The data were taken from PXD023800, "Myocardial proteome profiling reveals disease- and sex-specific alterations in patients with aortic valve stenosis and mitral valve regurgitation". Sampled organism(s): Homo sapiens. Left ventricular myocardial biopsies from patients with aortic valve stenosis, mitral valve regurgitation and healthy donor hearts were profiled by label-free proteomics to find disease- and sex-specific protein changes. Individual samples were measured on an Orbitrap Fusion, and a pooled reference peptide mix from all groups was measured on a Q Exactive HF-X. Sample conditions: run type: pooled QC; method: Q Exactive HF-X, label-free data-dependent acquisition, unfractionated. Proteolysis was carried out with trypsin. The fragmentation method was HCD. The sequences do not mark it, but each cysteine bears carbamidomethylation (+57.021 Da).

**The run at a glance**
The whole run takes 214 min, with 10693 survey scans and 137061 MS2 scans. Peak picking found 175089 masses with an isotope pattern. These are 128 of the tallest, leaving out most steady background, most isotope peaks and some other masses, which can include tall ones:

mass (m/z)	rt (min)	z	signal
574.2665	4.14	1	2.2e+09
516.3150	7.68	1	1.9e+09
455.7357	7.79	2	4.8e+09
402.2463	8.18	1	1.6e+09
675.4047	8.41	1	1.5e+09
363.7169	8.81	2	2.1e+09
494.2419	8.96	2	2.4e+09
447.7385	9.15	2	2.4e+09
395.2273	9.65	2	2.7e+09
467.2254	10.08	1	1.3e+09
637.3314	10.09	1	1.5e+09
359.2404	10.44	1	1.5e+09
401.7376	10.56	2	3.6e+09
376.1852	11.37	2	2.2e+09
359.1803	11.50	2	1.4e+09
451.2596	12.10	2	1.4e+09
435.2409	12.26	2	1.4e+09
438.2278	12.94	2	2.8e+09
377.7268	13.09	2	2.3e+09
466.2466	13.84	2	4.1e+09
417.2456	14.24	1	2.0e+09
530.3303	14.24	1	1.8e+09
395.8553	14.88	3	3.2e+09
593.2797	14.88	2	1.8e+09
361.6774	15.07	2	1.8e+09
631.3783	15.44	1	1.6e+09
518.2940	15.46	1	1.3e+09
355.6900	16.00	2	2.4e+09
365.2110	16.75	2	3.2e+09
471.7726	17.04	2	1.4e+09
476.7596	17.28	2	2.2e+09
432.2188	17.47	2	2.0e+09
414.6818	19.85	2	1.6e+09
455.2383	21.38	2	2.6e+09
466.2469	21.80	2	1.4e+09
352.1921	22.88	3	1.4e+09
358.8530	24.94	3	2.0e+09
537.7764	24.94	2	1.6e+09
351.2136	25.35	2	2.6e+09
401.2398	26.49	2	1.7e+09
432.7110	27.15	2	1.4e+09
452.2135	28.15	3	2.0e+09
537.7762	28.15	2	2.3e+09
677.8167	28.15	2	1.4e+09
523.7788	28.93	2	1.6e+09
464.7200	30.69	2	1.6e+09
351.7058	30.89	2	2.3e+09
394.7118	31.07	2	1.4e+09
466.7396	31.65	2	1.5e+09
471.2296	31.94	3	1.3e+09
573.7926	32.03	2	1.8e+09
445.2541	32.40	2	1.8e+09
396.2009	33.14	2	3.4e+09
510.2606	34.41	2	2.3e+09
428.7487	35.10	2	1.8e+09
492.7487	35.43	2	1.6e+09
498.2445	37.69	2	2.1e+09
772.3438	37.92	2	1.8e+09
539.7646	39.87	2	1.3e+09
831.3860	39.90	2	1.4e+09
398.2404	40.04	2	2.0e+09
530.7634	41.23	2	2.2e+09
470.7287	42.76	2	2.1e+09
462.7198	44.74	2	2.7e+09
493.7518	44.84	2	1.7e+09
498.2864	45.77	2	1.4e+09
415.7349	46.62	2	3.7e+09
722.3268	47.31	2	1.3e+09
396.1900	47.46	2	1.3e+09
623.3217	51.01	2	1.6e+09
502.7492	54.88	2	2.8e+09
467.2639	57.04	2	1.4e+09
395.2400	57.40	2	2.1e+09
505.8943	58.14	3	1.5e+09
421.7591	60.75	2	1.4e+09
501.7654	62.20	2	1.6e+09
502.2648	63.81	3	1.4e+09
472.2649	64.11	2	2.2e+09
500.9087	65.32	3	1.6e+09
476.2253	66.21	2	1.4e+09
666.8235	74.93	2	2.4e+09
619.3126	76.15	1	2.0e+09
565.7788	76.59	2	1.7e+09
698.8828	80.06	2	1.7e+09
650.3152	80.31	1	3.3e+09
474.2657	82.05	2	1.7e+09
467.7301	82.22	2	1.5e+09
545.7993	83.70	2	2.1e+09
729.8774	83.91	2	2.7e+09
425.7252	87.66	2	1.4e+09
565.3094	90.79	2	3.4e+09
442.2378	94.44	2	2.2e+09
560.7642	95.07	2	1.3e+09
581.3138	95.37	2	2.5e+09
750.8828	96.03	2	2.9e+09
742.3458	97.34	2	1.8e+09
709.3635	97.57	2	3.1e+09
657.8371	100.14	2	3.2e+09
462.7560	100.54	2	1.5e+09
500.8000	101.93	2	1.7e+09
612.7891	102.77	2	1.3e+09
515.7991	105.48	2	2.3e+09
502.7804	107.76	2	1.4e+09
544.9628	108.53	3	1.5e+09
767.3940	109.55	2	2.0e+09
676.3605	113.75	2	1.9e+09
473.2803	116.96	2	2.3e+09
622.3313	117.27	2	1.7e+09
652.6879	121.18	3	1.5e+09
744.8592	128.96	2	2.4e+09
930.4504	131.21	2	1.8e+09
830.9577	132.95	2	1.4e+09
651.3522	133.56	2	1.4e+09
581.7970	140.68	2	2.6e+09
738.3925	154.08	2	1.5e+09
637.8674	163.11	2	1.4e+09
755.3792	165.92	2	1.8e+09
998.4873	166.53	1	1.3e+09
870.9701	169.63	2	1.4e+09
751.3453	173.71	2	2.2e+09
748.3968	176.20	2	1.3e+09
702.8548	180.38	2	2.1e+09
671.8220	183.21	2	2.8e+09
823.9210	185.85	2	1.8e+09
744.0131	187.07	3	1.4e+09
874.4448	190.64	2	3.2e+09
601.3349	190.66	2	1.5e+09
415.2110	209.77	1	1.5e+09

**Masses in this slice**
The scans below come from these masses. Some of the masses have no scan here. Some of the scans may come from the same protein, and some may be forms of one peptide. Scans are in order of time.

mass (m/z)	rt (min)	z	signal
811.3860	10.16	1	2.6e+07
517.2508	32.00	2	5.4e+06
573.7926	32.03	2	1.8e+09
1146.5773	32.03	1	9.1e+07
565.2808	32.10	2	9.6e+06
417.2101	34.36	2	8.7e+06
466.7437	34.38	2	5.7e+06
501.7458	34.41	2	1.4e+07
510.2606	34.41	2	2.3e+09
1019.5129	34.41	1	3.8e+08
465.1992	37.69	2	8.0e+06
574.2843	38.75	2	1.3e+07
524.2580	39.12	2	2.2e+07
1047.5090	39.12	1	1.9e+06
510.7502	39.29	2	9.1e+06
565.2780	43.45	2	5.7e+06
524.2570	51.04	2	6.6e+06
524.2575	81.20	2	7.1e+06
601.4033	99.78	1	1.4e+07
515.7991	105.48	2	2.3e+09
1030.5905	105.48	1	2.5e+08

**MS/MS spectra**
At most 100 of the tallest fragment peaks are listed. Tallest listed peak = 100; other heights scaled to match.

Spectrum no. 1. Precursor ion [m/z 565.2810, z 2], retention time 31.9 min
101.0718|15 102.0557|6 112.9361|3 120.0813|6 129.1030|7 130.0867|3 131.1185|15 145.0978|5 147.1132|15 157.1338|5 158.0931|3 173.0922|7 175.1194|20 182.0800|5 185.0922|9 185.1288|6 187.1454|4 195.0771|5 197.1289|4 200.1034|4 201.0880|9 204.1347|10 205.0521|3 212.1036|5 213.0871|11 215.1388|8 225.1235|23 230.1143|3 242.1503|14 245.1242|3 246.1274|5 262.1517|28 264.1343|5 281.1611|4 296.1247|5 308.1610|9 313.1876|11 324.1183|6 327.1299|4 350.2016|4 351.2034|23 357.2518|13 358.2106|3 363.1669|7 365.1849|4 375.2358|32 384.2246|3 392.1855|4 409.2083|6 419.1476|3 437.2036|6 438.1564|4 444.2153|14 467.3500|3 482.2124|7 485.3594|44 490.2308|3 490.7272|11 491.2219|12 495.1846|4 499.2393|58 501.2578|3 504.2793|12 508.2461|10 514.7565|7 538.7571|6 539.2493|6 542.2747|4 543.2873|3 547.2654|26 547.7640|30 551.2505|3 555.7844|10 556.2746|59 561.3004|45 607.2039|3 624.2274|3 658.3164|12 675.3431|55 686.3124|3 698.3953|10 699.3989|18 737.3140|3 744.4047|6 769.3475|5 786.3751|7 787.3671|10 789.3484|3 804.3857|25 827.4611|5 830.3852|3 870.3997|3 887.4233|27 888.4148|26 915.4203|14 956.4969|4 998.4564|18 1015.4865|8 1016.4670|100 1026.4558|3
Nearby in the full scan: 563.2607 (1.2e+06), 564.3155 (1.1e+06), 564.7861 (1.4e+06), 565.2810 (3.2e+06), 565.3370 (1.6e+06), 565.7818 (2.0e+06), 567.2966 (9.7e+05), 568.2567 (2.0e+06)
Fragment matches: none
ID: not identified

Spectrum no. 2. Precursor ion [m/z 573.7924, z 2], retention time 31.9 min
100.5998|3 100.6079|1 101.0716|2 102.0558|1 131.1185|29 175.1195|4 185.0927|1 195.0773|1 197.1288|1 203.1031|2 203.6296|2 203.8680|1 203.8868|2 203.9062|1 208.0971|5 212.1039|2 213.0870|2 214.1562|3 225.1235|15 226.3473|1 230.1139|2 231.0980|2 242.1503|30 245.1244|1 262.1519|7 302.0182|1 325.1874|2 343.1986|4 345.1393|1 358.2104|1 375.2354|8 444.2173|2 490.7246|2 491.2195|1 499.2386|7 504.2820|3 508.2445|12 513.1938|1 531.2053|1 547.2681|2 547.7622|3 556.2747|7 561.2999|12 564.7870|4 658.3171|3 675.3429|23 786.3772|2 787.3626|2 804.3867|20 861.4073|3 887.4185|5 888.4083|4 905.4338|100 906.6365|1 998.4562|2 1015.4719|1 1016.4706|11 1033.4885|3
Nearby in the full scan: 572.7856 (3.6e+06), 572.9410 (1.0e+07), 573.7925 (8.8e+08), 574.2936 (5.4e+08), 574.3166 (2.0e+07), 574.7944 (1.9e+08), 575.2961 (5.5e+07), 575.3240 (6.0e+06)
Fragment matches:
mz,ion
101.0716,imm. Q
102.0558,imm. E
175.1195,y1
203.1031,internal-TE-CO
212.1039,internal-QT-H2O
213.0870,internal-TE-H2O
214.1562,a2
225.1235,b2-NH3
230.1139,internal-QT
231.0980,internal-TE
242.1503,b2
245.1244,y2-NH3
262.1519,y2
325.1874,b3-H2O
343.1986,b3
345.1393,internal-TEN
358.2104,y3-NH3
375.2354,y3
444.2173,y8-H2O++
504.2820,y4
508.2445,y9-H2O++
561.2999,y5
564.7870,parent-H2O++
658.3171,y6-NH3
675.3429,y6
786.3772,y7-H2O
787.3626,y7-NH3
804.3867,y7
887.4185,y8-H2O
888.4083,y8-NH3
905.4338,y8
1016.4706,y9-NH3
1033.4885,y9
ID: LQTENGELSR (99%)
From: Myosin-7 (MYH7, P12883)

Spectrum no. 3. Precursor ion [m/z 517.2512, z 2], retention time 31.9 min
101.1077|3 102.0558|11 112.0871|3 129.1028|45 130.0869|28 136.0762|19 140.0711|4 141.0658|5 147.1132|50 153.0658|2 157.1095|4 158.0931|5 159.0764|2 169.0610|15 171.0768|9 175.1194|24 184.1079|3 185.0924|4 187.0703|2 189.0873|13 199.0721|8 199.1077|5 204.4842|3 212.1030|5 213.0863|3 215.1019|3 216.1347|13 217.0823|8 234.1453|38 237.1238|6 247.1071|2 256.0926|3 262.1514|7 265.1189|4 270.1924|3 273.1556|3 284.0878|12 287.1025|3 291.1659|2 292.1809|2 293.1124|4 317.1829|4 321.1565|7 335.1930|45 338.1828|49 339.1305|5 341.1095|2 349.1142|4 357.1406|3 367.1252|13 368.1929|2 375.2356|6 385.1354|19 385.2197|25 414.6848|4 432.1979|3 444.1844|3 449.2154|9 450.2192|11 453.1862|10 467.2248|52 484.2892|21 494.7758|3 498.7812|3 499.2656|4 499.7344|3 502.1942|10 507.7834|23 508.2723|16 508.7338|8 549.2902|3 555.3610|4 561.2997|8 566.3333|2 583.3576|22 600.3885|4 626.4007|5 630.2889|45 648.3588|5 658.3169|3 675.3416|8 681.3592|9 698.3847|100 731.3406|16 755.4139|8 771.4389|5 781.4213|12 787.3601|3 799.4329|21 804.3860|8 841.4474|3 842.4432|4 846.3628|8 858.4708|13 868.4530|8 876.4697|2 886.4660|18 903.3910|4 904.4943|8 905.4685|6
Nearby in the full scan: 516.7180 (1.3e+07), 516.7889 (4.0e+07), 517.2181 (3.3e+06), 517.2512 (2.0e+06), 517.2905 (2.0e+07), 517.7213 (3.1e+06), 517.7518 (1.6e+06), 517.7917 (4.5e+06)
Against scan 2, the neutral mass is about 113.08 Da lighter. The two peak together, so the shorter may have broken off the longer in the ion source. Shared peaks include that scan's y1, y2, y3, y5, y6 and y7.
Fragment matches:
mz,ion
102.0558,imm. E
112.0871,imm. R-NH3
157.1095,y1-H2O
158.0931,y1-NH3
175.1194,y1
212.1030,b2-H2O
213.0863,b2-NH3
262.1514,y2
375.2356,y3
508.7338,parent-NH3++
561.2997,y5
658.3169,y6-NH3
675.3416,y6
787.3601,y7-NH3
804.3860,y7
ID: QTENGELSR (90%)
From: Myosin-7 (MYH7, P12883)

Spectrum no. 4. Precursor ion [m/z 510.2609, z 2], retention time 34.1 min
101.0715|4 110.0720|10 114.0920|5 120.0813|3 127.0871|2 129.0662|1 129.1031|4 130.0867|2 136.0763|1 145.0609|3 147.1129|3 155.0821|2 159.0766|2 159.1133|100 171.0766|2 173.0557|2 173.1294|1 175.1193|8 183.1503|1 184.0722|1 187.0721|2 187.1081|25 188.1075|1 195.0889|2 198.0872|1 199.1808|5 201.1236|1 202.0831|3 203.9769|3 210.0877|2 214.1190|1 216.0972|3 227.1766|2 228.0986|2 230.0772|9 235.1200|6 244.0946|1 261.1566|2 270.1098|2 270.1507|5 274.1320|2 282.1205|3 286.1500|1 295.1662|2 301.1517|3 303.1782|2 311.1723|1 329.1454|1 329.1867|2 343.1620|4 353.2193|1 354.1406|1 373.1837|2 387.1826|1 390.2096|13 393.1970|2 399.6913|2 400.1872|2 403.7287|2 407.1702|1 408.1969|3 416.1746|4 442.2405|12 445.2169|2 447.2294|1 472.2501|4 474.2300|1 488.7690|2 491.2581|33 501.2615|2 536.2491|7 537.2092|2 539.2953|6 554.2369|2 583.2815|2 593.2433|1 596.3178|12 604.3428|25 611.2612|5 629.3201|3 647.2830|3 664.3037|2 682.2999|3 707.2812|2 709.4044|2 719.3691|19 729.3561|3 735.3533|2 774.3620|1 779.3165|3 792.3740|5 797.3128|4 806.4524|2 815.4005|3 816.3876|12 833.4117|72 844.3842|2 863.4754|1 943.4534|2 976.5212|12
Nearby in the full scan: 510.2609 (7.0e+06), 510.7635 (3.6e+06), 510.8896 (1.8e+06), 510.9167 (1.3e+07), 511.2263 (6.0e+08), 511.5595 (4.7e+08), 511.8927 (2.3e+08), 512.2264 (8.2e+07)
Fragment matches:
mz,ion
101.0715,imm. Q
159.1133,a2
175.1193,y1
187.1081,b2
198.0872,internal-SQ-H2O
202.0831,internal-ND-CO
214.1190,internal-VN
216.0972,internal-SQ
230.0772,internal-ND
286.1500,y2-NH3
301.1517,b3
303.1782,y2
329.1454,internal-VND
343.1620,internal-NDL
373.1837,y3-NH3
390.2096,y3
416.1746,b4
474.2300,y4-NH3
491.2581,y4
604.3428,y5
719.3691,y6
815.4005,y7-H2O
816.3876,y7-NH3
833.4117,y7
ID: SVNDLTSQR (99%)
From: Myosin-7 (MYH7, P12883)
Probable second peptide in the scan: HPGDFGADAQGAM[Oxidation]NK (3+), giving y1 147.1129, b2 235.1200, y2 261.1566, b4 407.1702, y5 536.2491, b5 554.2369, b6 611.2612, b7 682.2999

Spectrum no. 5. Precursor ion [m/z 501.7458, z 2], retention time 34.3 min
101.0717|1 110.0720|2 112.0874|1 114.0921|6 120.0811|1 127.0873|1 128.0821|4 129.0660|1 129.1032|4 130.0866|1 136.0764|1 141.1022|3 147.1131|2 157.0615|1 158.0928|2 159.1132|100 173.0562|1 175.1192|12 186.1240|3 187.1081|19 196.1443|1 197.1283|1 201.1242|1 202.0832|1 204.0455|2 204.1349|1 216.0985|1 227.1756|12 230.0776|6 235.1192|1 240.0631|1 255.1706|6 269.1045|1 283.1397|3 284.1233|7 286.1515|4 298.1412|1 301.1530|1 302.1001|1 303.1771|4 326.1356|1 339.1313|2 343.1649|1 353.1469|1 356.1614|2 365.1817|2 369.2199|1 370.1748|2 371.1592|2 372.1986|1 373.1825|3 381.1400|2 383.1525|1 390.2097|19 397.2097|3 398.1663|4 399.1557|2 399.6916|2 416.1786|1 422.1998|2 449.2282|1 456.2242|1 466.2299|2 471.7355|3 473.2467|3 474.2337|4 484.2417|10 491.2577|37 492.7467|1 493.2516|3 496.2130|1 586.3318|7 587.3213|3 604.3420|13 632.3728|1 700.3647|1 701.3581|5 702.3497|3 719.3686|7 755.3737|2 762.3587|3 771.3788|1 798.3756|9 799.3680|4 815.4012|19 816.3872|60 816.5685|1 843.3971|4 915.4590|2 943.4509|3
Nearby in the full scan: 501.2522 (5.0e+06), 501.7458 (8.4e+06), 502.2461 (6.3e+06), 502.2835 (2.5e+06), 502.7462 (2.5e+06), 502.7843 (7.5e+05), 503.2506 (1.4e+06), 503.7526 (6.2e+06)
Against scan 4, this peptide measures about 17.03 Da lighter. Recurring here: scan 4's b2, y1, y2, y3, y4, y5 and y6. Shifted by that mass: that scan's b3 to 284.1233, y7 to 816.3872.
Fragment matches:
mz,ion
101.0717,imm. Q
112.0874,imm. R-NH3
158.0928,y1-NH3
159.1132,a2
175.1192,y1
187.1081,b2
216.0985,internal-SQ
284.1233,b3
286.1515,y2-NH3
303.1771,y2
326.1356,internal-N[Ammonia-loss]DL
371.1592,a4
372.1986,y3-H2O
373.1825,y3-NH3
381.1400,b4-H2O
390.2097,y3
399.1557,b4
399.6916,y7-H2O++
449.2282,y8-H2O++
473.2467,y4-H2O
474.2337,y4-NH3
491.2577,y4
492.7467,parent-H2O++
586.3318,y5-H2O
587.3213,y5-NH3
604.3420,y5
701.3581,y6-H2O
702.3497,y6-NH3
719.3686,y6
798.3756,y7-H2O
816.3872,y7
915.4590,y8
ID: SVN[Ammonia-loss]DLTSQR (75%)
From: Myosin-7 (MYH7, P12883), if the peptide is right

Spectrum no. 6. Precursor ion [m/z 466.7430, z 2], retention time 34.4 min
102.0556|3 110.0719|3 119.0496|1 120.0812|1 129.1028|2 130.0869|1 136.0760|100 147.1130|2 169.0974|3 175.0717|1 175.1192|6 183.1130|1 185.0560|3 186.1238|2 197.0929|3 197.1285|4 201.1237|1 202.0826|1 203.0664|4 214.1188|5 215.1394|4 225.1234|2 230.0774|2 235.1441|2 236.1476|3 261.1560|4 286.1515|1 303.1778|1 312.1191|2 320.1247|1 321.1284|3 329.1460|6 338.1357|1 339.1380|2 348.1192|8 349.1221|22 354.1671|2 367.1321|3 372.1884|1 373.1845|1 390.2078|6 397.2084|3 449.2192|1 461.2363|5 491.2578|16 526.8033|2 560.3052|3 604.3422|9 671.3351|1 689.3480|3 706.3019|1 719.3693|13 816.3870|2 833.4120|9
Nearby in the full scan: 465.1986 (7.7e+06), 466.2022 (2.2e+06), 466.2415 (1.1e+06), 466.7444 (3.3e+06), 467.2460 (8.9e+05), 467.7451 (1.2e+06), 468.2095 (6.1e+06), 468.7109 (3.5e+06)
Against scan 4, this peptide measures about 87.04 Da lighter. The two peak together, so the shorter may have broken off the longer in the ion source. Recurring here: that scan's y1, y2, y3, y4, y5, y6 and y7. Shifted by that mass: scan 4's b3 to 214.1188 (b2 here), b4 to 329.1460 (b3 here).
Fragment matches:
mz,ion
175.1192,y1
186.1238,a2
197.0929,b2-NH3
214.1188,b2
286.1515,y2-NH3
303.1778,y2
312.1191,b3-NH3
329.1460,b3
373.1845,y3-NH3
390.2078,y3
491.2578,y4
604.3422,y5
719.3693,y6
816.3870,y7-NH3
833.4120,y7
ID: VNDLTSQR (99%)
From: Myosin-7 (MYH7, P12883)

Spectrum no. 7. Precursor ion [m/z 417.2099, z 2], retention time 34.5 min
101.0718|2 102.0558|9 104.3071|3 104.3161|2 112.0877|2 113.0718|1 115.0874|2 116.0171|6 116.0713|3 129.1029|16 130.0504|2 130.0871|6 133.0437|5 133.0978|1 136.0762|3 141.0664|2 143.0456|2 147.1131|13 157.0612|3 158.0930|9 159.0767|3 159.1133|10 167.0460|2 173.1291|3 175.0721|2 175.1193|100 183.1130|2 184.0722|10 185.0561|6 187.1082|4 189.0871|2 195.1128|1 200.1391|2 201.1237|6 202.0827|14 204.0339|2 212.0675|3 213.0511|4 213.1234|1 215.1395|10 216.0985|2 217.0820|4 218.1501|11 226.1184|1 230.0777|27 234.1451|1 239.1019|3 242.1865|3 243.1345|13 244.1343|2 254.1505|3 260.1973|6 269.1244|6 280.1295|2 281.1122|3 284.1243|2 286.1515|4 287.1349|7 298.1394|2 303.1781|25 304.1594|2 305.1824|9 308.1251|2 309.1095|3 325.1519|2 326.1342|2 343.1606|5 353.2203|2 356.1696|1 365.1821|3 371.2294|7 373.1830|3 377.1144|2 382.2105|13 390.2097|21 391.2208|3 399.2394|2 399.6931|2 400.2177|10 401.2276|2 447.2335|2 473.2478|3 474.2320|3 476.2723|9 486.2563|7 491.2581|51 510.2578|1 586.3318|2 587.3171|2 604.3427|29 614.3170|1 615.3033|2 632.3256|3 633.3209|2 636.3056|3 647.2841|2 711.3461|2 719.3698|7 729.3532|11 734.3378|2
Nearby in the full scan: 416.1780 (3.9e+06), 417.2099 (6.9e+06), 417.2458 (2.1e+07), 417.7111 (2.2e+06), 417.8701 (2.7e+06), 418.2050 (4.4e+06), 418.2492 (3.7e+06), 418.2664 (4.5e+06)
Relative to scan 6, the neutral mass is about 99.07 Da lighter. The two peak together, so the shorter may have broken off the longer in the ion source. Recurring here: that scan's y1, y2, y3, y4, y5 and y6. Shifted by that mass: that scan's b3 to 230.0777 (b2 here).
Fragment matches:
mz,ion
101.0718,imm. Q
112.0877,imm. R-NH3
158.0930,y1-NH3
175.1193,y1
189.0871,internal-TS
202.0827,a2
212.0675,b2-H2O
213.0511,b2-NH3
215.1395,internal-LT
216.0985,internal-SQ
230.0777,b2
286.1515,y2-NH3
303.1781,y2
325.1519,b3-H2O
326.1342,b3-NH3
343.1606,b3
373.1830,y3-NH3
390.2097,y3
473.2478,y4-H2O
474.2320,y4-NH3
491.2581,y4
586.3318,y5-H2O
587.3171,y5-NH3
604.3427,y5
719.3698,y6
ID: NDLTSQR (99%)
From: Myosin-7 (MYH7, P12883)

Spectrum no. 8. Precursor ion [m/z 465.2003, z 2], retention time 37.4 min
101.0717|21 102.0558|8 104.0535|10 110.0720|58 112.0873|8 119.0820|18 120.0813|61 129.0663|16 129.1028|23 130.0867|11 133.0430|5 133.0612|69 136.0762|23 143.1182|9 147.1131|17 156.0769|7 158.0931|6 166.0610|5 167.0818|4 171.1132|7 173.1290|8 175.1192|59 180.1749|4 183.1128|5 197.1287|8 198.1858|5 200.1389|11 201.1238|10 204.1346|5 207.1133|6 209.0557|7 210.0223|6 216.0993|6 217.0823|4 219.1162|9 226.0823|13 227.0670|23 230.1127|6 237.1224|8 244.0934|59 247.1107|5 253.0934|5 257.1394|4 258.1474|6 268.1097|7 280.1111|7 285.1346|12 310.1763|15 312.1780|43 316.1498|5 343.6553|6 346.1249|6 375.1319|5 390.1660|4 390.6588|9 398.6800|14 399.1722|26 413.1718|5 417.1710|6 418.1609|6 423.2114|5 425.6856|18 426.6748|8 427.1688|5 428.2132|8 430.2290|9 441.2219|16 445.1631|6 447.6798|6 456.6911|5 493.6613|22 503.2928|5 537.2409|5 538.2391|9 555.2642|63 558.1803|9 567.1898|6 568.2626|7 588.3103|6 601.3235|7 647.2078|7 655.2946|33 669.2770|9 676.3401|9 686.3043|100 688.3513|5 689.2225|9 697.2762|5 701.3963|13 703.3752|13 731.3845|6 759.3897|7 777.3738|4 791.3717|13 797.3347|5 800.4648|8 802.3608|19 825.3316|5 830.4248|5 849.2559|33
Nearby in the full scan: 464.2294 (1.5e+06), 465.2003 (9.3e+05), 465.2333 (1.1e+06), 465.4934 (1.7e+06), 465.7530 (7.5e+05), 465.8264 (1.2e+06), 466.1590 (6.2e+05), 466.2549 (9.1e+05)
Fragment matches:
mz,ion
101.0717,imm. Q
102.0558,imm. E
104.0535,imm. M
110.0720,imm. H
112.0873,imm. R-NH3
158.0931,y1-NH3
175.1192,y1
216.0993,a2
226.0823,b2-H2O
227.0670,b2-NH3
244.0934,b2
312.1780,y2
343.6553,y5++
375.1319,b3
398.6800,y6-H2O++
399.1722,y6-NH3++
423.2114,y3-H2O
441.2219,y3
538.2391,y4-NH3
555.2642,y4
669.2770,y5-NH3
686.3043,y5
797.3347,y6-NH3
ID: DQMNEHR (99%)
From: Myosin-7 (MYH7, P12883)

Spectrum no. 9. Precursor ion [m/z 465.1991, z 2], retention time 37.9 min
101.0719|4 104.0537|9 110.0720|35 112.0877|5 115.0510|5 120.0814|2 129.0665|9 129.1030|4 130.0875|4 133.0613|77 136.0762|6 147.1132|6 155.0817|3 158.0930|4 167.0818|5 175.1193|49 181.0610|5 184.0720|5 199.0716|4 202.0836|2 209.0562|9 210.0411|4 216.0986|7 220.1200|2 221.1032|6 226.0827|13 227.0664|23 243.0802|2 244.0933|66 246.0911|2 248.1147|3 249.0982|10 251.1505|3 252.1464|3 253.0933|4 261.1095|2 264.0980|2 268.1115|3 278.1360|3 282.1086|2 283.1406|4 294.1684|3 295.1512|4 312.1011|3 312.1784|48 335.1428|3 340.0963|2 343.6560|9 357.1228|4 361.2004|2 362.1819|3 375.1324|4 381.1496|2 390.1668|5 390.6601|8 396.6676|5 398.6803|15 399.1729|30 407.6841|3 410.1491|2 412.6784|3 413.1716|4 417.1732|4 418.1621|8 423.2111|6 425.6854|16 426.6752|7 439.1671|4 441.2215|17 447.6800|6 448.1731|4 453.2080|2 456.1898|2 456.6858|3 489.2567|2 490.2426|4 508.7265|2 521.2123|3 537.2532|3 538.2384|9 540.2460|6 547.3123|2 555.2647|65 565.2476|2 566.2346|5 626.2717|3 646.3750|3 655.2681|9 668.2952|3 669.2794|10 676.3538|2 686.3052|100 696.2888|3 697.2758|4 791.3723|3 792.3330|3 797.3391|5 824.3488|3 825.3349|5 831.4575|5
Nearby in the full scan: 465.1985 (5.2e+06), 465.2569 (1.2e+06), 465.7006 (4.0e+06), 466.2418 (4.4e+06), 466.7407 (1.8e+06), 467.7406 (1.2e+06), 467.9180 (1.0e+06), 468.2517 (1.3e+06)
Same precursor as scan 8. Shared peaks include that scan's b2, b3, y1, y2, y3, y4, y5 and y5++.
Fragment matches:
mz,ion
101.0719,imm. Q
104.0537,imm. M
110.0720,imm. H
112.0877,imm. R-NH3
158.0930,y1-NH3
175.1193,y1
216.0986,a2
226.0827,b2-H2O
227.0664,b2-NH3
244.0933,b2
246.0911,internal-MN
278.1360,y4++
294.1684,y2-H2O
295.1512,y2-NH3
312.1784,y2
335.1428,y5-NH3++
343.6560,y5++
357.1228,b3-H2O
375.1324,b3
381.1496,internal-NEH
398.6803,y6-H2O++
399.1729,y6-NH3++
407.6841,y6++
423.2111,y3-H2O
441.2215,y3
456.1898,parent-H2O++
456.6858,parent-NH3++
537.2532,y4-H2O
538.2384,y4-NH3
555.2647,y4
668.2952,y5-H2O
669.2794,y5-NH3
686.3052,y5
797.3391,y6-NH3
ID: DQMNEHR (99%)
From: Myosin-7 (MYH7, P12883)

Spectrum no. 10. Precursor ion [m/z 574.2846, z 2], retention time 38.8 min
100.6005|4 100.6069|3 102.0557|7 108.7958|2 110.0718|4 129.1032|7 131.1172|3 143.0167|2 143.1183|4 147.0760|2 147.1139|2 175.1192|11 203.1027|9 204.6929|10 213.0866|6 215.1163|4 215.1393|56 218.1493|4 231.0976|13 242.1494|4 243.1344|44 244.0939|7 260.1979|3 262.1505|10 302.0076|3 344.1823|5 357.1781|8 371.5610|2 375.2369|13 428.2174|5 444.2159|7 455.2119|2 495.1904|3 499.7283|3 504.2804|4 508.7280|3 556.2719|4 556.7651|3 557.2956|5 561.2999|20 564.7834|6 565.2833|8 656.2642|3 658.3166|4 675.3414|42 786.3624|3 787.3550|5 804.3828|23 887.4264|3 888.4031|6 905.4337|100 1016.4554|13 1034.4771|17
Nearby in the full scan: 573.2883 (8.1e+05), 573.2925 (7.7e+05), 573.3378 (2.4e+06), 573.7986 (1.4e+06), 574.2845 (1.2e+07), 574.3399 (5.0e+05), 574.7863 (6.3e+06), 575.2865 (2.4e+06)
Relative to scan 2, the neutral mass is about 0.98 Da heavier. Shared peaks include that scan's y1, y2, y3, y4, y5, y6, y7 and y8. Shifted by that mass: scan 2's b2 to 243.1344, b3 to 344.1823, y9 to 1034.4771.
Fragment matches:
mz,ion
102.0557,imm. E
175.1192,y1
203.1027,internal-Q[Deamidated]T-CO
213.0866,internal-Q[Deamidated]T-H2O
215.1393,a2
231.0976,internal-Q[Deamidated]T
243.1344,b2
244.0939,internal-EN
262.1505,y2
344.1823,b3
375.2369,y3
444.2159,y8-H2O++
455.2119,b4-H2O
504.2804,y4
561.2999,y5
565.2833,parent-H2O++
658.3166,y6-NH3
675.3414,y6
787.3550,y7-NH3
804.3828,y7
887.4264,y8-H2O
888.4031,y8-NH3
905.4337,y8
1034.4771,y9
ID: LQ[Deamidated]TENGELSR (99%)
From: Myosin-7 (MYH7, P12883)

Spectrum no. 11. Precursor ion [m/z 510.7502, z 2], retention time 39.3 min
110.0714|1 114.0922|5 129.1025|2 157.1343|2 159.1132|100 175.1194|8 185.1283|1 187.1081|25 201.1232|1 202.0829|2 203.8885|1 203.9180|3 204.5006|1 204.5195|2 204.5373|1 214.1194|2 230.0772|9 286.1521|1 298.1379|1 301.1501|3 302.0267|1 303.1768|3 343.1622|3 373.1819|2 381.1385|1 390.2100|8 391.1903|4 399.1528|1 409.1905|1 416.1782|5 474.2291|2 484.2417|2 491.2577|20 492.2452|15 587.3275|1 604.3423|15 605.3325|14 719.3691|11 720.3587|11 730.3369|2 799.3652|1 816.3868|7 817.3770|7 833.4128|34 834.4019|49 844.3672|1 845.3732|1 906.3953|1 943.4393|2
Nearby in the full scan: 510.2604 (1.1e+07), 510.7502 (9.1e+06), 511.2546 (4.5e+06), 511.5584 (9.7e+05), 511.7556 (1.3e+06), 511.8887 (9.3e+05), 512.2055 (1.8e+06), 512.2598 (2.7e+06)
Compared with scan 4, the neutral mass is about 0.98 Da heavier. Recurring here: scan 4's b2, y1, y2, y3, y4, y5 and y6. Moved by the same mass: that scan's y7 to 834.4019.
Fragment matches:
mz,ion
159.1132,a2
175.1194,y1
187.1081,b2
286.1521,y2-NH3
303.1768,y2
373.1819,y3-NH3
390.2100,y3
399.1528,b4-H2O
409.1905,y7-NH3++
474.2291,y4-NH3
491.2577,y4
604.3423,y5
719.3691,y6
816.3868,y7-H2O
817.3770,y7-NH3
834.4019,y7
ID: SVN[Deamidated]DLTSQR (55%) or SVNDLTSQR picked at isotope +1 (15%)
From: Myosin-7 (MYH7, P12883), if the peptide is right

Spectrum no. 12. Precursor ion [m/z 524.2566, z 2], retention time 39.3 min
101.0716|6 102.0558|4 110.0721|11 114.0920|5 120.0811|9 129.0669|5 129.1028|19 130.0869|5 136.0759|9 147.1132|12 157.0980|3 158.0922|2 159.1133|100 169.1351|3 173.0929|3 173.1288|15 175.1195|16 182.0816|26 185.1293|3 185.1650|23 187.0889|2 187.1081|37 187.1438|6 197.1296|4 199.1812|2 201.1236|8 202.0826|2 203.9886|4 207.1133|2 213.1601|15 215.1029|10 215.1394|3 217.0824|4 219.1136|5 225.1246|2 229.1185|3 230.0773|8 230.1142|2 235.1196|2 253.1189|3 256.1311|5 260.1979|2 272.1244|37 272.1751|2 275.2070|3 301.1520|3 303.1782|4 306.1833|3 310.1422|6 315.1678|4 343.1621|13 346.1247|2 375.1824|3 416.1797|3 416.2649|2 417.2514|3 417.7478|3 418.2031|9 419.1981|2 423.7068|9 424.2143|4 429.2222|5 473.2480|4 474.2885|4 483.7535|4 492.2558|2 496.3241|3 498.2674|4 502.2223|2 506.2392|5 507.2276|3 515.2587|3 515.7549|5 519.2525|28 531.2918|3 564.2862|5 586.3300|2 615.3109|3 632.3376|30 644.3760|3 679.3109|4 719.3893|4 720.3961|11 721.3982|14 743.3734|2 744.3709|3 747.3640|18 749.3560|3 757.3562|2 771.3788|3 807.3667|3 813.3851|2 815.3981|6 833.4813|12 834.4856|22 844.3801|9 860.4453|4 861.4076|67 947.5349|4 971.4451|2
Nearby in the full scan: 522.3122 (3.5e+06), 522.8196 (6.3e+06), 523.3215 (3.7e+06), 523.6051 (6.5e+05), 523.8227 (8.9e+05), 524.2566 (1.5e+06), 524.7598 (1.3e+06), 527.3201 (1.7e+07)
Compared with scan 4, this peptide measures about 27.99 Da heavier. Shared peaks include that scan's b2, b3, b4, y1 and y2. Shifted by that mass: scan 4's y3 to 418.2031, y4 to 519.2525, y5 to 632.3376, y6 to 747.3640, y7 to 861.4076.
Fragment matches:
mz,ion
101.0716,imm. Q
158.0922,y1-NH3
159.1133,a2
175.1195,y1
187.1081,b2
301.1520,b3
303.1782,y2
343.1621,internal-NDL
416.1797,b4
418.2031,y3
502.2223,y4-NH3
519.2525,y4
615.3109,y5-NH3
632.3376,y5
747.3640,y6
844.3801,y7-NH3
861.4076,y7
ID: SVNDLTS[Formyl]QR (90%)
From: Myosin-7 (MYH7, P12883)

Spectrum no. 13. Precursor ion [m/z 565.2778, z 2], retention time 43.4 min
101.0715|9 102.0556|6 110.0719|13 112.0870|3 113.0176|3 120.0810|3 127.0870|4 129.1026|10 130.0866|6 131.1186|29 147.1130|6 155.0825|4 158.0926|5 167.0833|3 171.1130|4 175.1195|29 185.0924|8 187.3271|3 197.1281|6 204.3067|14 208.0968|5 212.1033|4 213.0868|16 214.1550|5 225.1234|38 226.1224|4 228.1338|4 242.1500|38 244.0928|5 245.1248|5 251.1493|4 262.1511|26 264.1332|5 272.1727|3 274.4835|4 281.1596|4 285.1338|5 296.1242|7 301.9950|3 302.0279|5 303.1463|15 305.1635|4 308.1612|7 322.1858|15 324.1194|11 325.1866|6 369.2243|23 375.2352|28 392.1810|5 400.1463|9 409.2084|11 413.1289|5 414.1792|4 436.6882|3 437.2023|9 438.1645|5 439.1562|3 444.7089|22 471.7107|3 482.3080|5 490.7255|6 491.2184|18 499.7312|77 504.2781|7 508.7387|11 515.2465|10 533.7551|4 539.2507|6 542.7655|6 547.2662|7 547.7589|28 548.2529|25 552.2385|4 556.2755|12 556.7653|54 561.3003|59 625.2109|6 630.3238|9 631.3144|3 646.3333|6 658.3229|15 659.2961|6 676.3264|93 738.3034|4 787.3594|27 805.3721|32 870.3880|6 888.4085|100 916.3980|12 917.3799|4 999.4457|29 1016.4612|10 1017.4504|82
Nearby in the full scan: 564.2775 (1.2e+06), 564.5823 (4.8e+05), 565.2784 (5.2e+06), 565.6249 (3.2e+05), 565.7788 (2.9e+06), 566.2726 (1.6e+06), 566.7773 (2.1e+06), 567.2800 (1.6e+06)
Against scan 2, this peptide measures about 17.03 Da lighter. The peaks in common include scan 2's b2, y1, y2, y3, y4 and y5. Shifted by that mass: scan 2's y6 to 658.3229, y7 to 787.3594, y8 to 888.4085, y9 to 1016.4612.
Fragment matches:
mz,ion
101.0715,imm. Q
102.0556,imm. E
112.0870,imm. R-NH3
158.0926,y1-NH3
175.1195,y1
214.1550,a2
225.1234,b2-NH3
242.1500,b2
245.1248,y2-NH3
262.1511,y2
325.1866,b3-H2O
375.2352,y3
413.1289,internal-EN[Ammonia-loss]GE
444.7089,y8++
499.7312,y9-H2O++
504.2781,y4
508.7387,y9++
556.2755,parent-H2O++
556.7653,parent-NH3++
561.3003,y5
658.3229,y6
787.3594,y7
888.4085,y8
999.4457,y9-NH3
1016.4612,y9
ID: LQTEN[Ammonia-loss]GELSR (75%)
From: Myosin-7 (MYH7, P12883), if the peptide is right

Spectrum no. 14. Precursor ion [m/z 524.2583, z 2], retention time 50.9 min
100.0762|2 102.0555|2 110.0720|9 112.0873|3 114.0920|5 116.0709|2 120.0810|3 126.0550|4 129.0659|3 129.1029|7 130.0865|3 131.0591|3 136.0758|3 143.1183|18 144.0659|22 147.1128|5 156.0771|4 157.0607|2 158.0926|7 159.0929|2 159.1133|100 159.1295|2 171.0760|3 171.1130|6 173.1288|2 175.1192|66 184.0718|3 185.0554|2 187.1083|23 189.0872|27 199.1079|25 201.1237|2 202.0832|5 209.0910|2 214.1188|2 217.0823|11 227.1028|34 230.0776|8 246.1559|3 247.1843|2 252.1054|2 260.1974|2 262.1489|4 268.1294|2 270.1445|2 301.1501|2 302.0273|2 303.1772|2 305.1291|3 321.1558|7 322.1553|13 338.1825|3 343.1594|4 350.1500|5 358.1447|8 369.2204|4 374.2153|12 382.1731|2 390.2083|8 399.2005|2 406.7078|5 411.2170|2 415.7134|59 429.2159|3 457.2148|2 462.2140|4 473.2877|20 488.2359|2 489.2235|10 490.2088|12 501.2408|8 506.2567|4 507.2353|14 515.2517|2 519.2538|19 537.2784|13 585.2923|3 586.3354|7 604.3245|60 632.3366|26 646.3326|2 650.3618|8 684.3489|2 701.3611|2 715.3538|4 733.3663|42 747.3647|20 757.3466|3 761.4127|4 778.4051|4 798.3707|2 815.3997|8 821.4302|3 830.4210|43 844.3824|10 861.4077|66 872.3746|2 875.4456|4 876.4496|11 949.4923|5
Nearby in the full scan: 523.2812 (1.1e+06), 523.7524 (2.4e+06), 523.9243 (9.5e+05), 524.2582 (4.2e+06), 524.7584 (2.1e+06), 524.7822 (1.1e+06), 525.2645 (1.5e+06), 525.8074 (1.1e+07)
The same precursor as scan 12, but 12 min later. A modification may sit on another residue here, which would move the fragments between the two sites. Recurring here: scan 12's b2, b3, y1, y2, y4, y5, y6 and y7.
Fragment matches:
mz,ion
112.0873,imm. R-NH3
158.0926,y1-NH3
159.1133,a2
175.1192,y1
187.1083,b2
301.1501,b3
303.1772,y2
343.1594,internal-NDL
390.2083,y3
501.2408,y4-H2O
515.2517,parent-H2O++
519.2538,y4
632.3366,y5
747.3647,y6
844.3824,y7-NH3
861.4077,y7
ID: SVNDLT[Formyl]SQR (85%) or SVNDLTS[Formyl]QR (5%)
The peaks do not settle the modification site.
From: Myosin-7 (MYH7, P12883)

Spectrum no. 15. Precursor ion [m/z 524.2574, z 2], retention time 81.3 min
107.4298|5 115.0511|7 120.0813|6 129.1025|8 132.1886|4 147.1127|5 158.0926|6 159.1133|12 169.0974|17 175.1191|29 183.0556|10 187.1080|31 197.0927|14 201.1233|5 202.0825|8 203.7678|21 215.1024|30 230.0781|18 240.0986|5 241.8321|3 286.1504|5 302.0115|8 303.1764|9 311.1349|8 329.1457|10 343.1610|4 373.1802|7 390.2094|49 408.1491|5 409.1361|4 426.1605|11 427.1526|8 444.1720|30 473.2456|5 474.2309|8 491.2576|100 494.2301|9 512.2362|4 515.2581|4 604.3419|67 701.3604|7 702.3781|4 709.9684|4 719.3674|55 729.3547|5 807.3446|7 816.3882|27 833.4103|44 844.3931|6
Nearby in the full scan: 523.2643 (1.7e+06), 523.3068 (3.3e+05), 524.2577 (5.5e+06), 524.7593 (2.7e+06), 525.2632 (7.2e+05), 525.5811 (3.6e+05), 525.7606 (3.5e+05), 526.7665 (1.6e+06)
The same precursor as scan 14, but 30 min later. A modification may sit on another residue here, which would move the fragments between the two sites. Shared peaks include scan 14's y1, y2 and y3.
Fragment matches:
mz,ion
158.0926,y1-NH3
175.1191,y1
187.1080,a2
197.0927,b2-H2O
202.0825,internal-ND-CO
215.1024,b2
230.0781,internal-ND
286.1504,y2-NH3
303.1764,y2
311.1349,b3-H2O
329.1457,b3
343.1610,internal-NDL
373.1802,y3-NH3
390.2094,y3
426.1605,b4-H2O
444.1720,b4
473.2456,y4-H2O
474.2309,y4-NH3
491.2576,y4
604.3419,y5
701.3604,y6-H2O
719.3674,y6
816.3882,y7-NH3
833.4103,y7
ID: [Formyl]-SVNDLTSQR (75%) or S[Formyl]VNDLTSQR (10%)
The peaks do not settle the modification site.
From: Myosin-7 (MYH7, P12883)

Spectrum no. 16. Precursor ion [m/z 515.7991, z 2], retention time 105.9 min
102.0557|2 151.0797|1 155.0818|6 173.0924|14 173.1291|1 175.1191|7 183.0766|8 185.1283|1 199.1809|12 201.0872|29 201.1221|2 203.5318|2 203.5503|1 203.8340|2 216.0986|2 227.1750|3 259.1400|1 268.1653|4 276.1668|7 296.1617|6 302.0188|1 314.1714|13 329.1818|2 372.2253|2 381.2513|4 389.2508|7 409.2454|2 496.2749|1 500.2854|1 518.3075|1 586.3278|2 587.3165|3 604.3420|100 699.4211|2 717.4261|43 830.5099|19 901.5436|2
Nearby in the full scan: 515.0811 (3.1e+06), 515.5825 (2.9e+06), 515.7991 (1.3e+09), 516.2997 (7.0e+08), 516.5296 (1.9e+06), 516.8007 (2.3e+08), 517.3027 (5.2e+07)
Fragment matches:
mz,ion
102.0557,a1
173.0924,a2
173.1291,internal-IS-CO
175.1191,y1
183.0766,b2-H2O
185.1283,internal-AL
199.1809,internal-LI-CO
201.0872,b2
201.1221,internal-IS
216.0986,internal-SQ
227.1750,internal-LI
259.1400,y2-NH3
276.1668,y2
296.1617,b3-H2O
314.1714,b3
329.1818,internal-ISQ
372.2253,y3-NH3
389.2508,y3
409.2454,b4-H2O
496.2749,b5-H2O
500.2854,y4-NH3
586.3278,y5-H2O
587.3165,y5-NH3
604.3420,y5
699.4211,y6-H2O
717.4261,y6
830.5099,y7
901.5436,y8
ID: EALISQLTR (99%)
From: Myosin-7 (MYH7, P12883) (or a close relative)

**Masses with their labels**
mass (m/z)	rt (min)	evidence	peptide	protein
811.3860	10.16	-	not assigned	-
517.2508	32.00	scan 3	QTENGELSR	MYH7
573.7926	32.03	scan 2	LQTENGELSR	MYH7
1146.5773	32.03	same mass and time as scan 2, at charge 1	LQTENGELSR	MYH7
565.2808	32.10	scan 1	not assigned	-
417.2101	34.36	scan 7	NDLTSQR	MYH7
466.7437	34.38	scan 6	VNDLTSQR	MYH7
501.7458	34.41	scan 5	SVN[Ammonia-loss]DLTSQR (uncertain)	MYH7, if the peptide is right
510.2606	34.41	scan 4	SVNDLTSQR	MYH7
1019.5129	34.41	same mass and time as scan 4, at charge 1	SVNDLTSQR	MYH7
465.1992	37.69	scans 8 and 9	DQMNEHR	MYH7
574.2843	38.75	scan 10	LQ[Deamidated]TENGELSR	MYH7
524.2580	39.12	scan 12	SVNDLTS[Formyl]QR	MYH7
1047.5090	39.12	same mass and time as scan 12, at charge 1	SVNDLTS[Formyl]QR	MYH7
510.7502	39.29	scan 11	SVN[Deamidated]DLTSQR (uncertain)	MYH7, if the peptide is right
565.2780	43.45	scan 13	LQTEN[Ammonia-loss]GELSR (uncertain)	MYH7, if the peptide is right
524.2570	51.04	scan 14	SVNDLT[Formyl]SQR (site uncertain)	MYH7
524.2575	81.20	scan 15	[Formyl]-SVNDLTSQR (site uncertain)	MYH7
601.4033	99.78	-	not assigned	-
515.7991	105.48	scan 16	EALISQLTR	MYH7 (or a close relative)
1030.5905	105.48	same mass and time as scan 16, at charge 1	EALISQLTR	MYH7 (or a close relative)

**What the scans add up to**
- Scans 2, 3, 4, 6, 7, 8, 9, 10, 12, 14, 15 and 16: 7 peptides of Myosin-7 (MYH7, P12883). These scans cover residues 1254-1260, 1269-1277, 1280-1289 and 1295-1303 of its 1935 residues. 1 of the peptides could also come from a close relative. Scans 5, 11 and 13 may belong here too.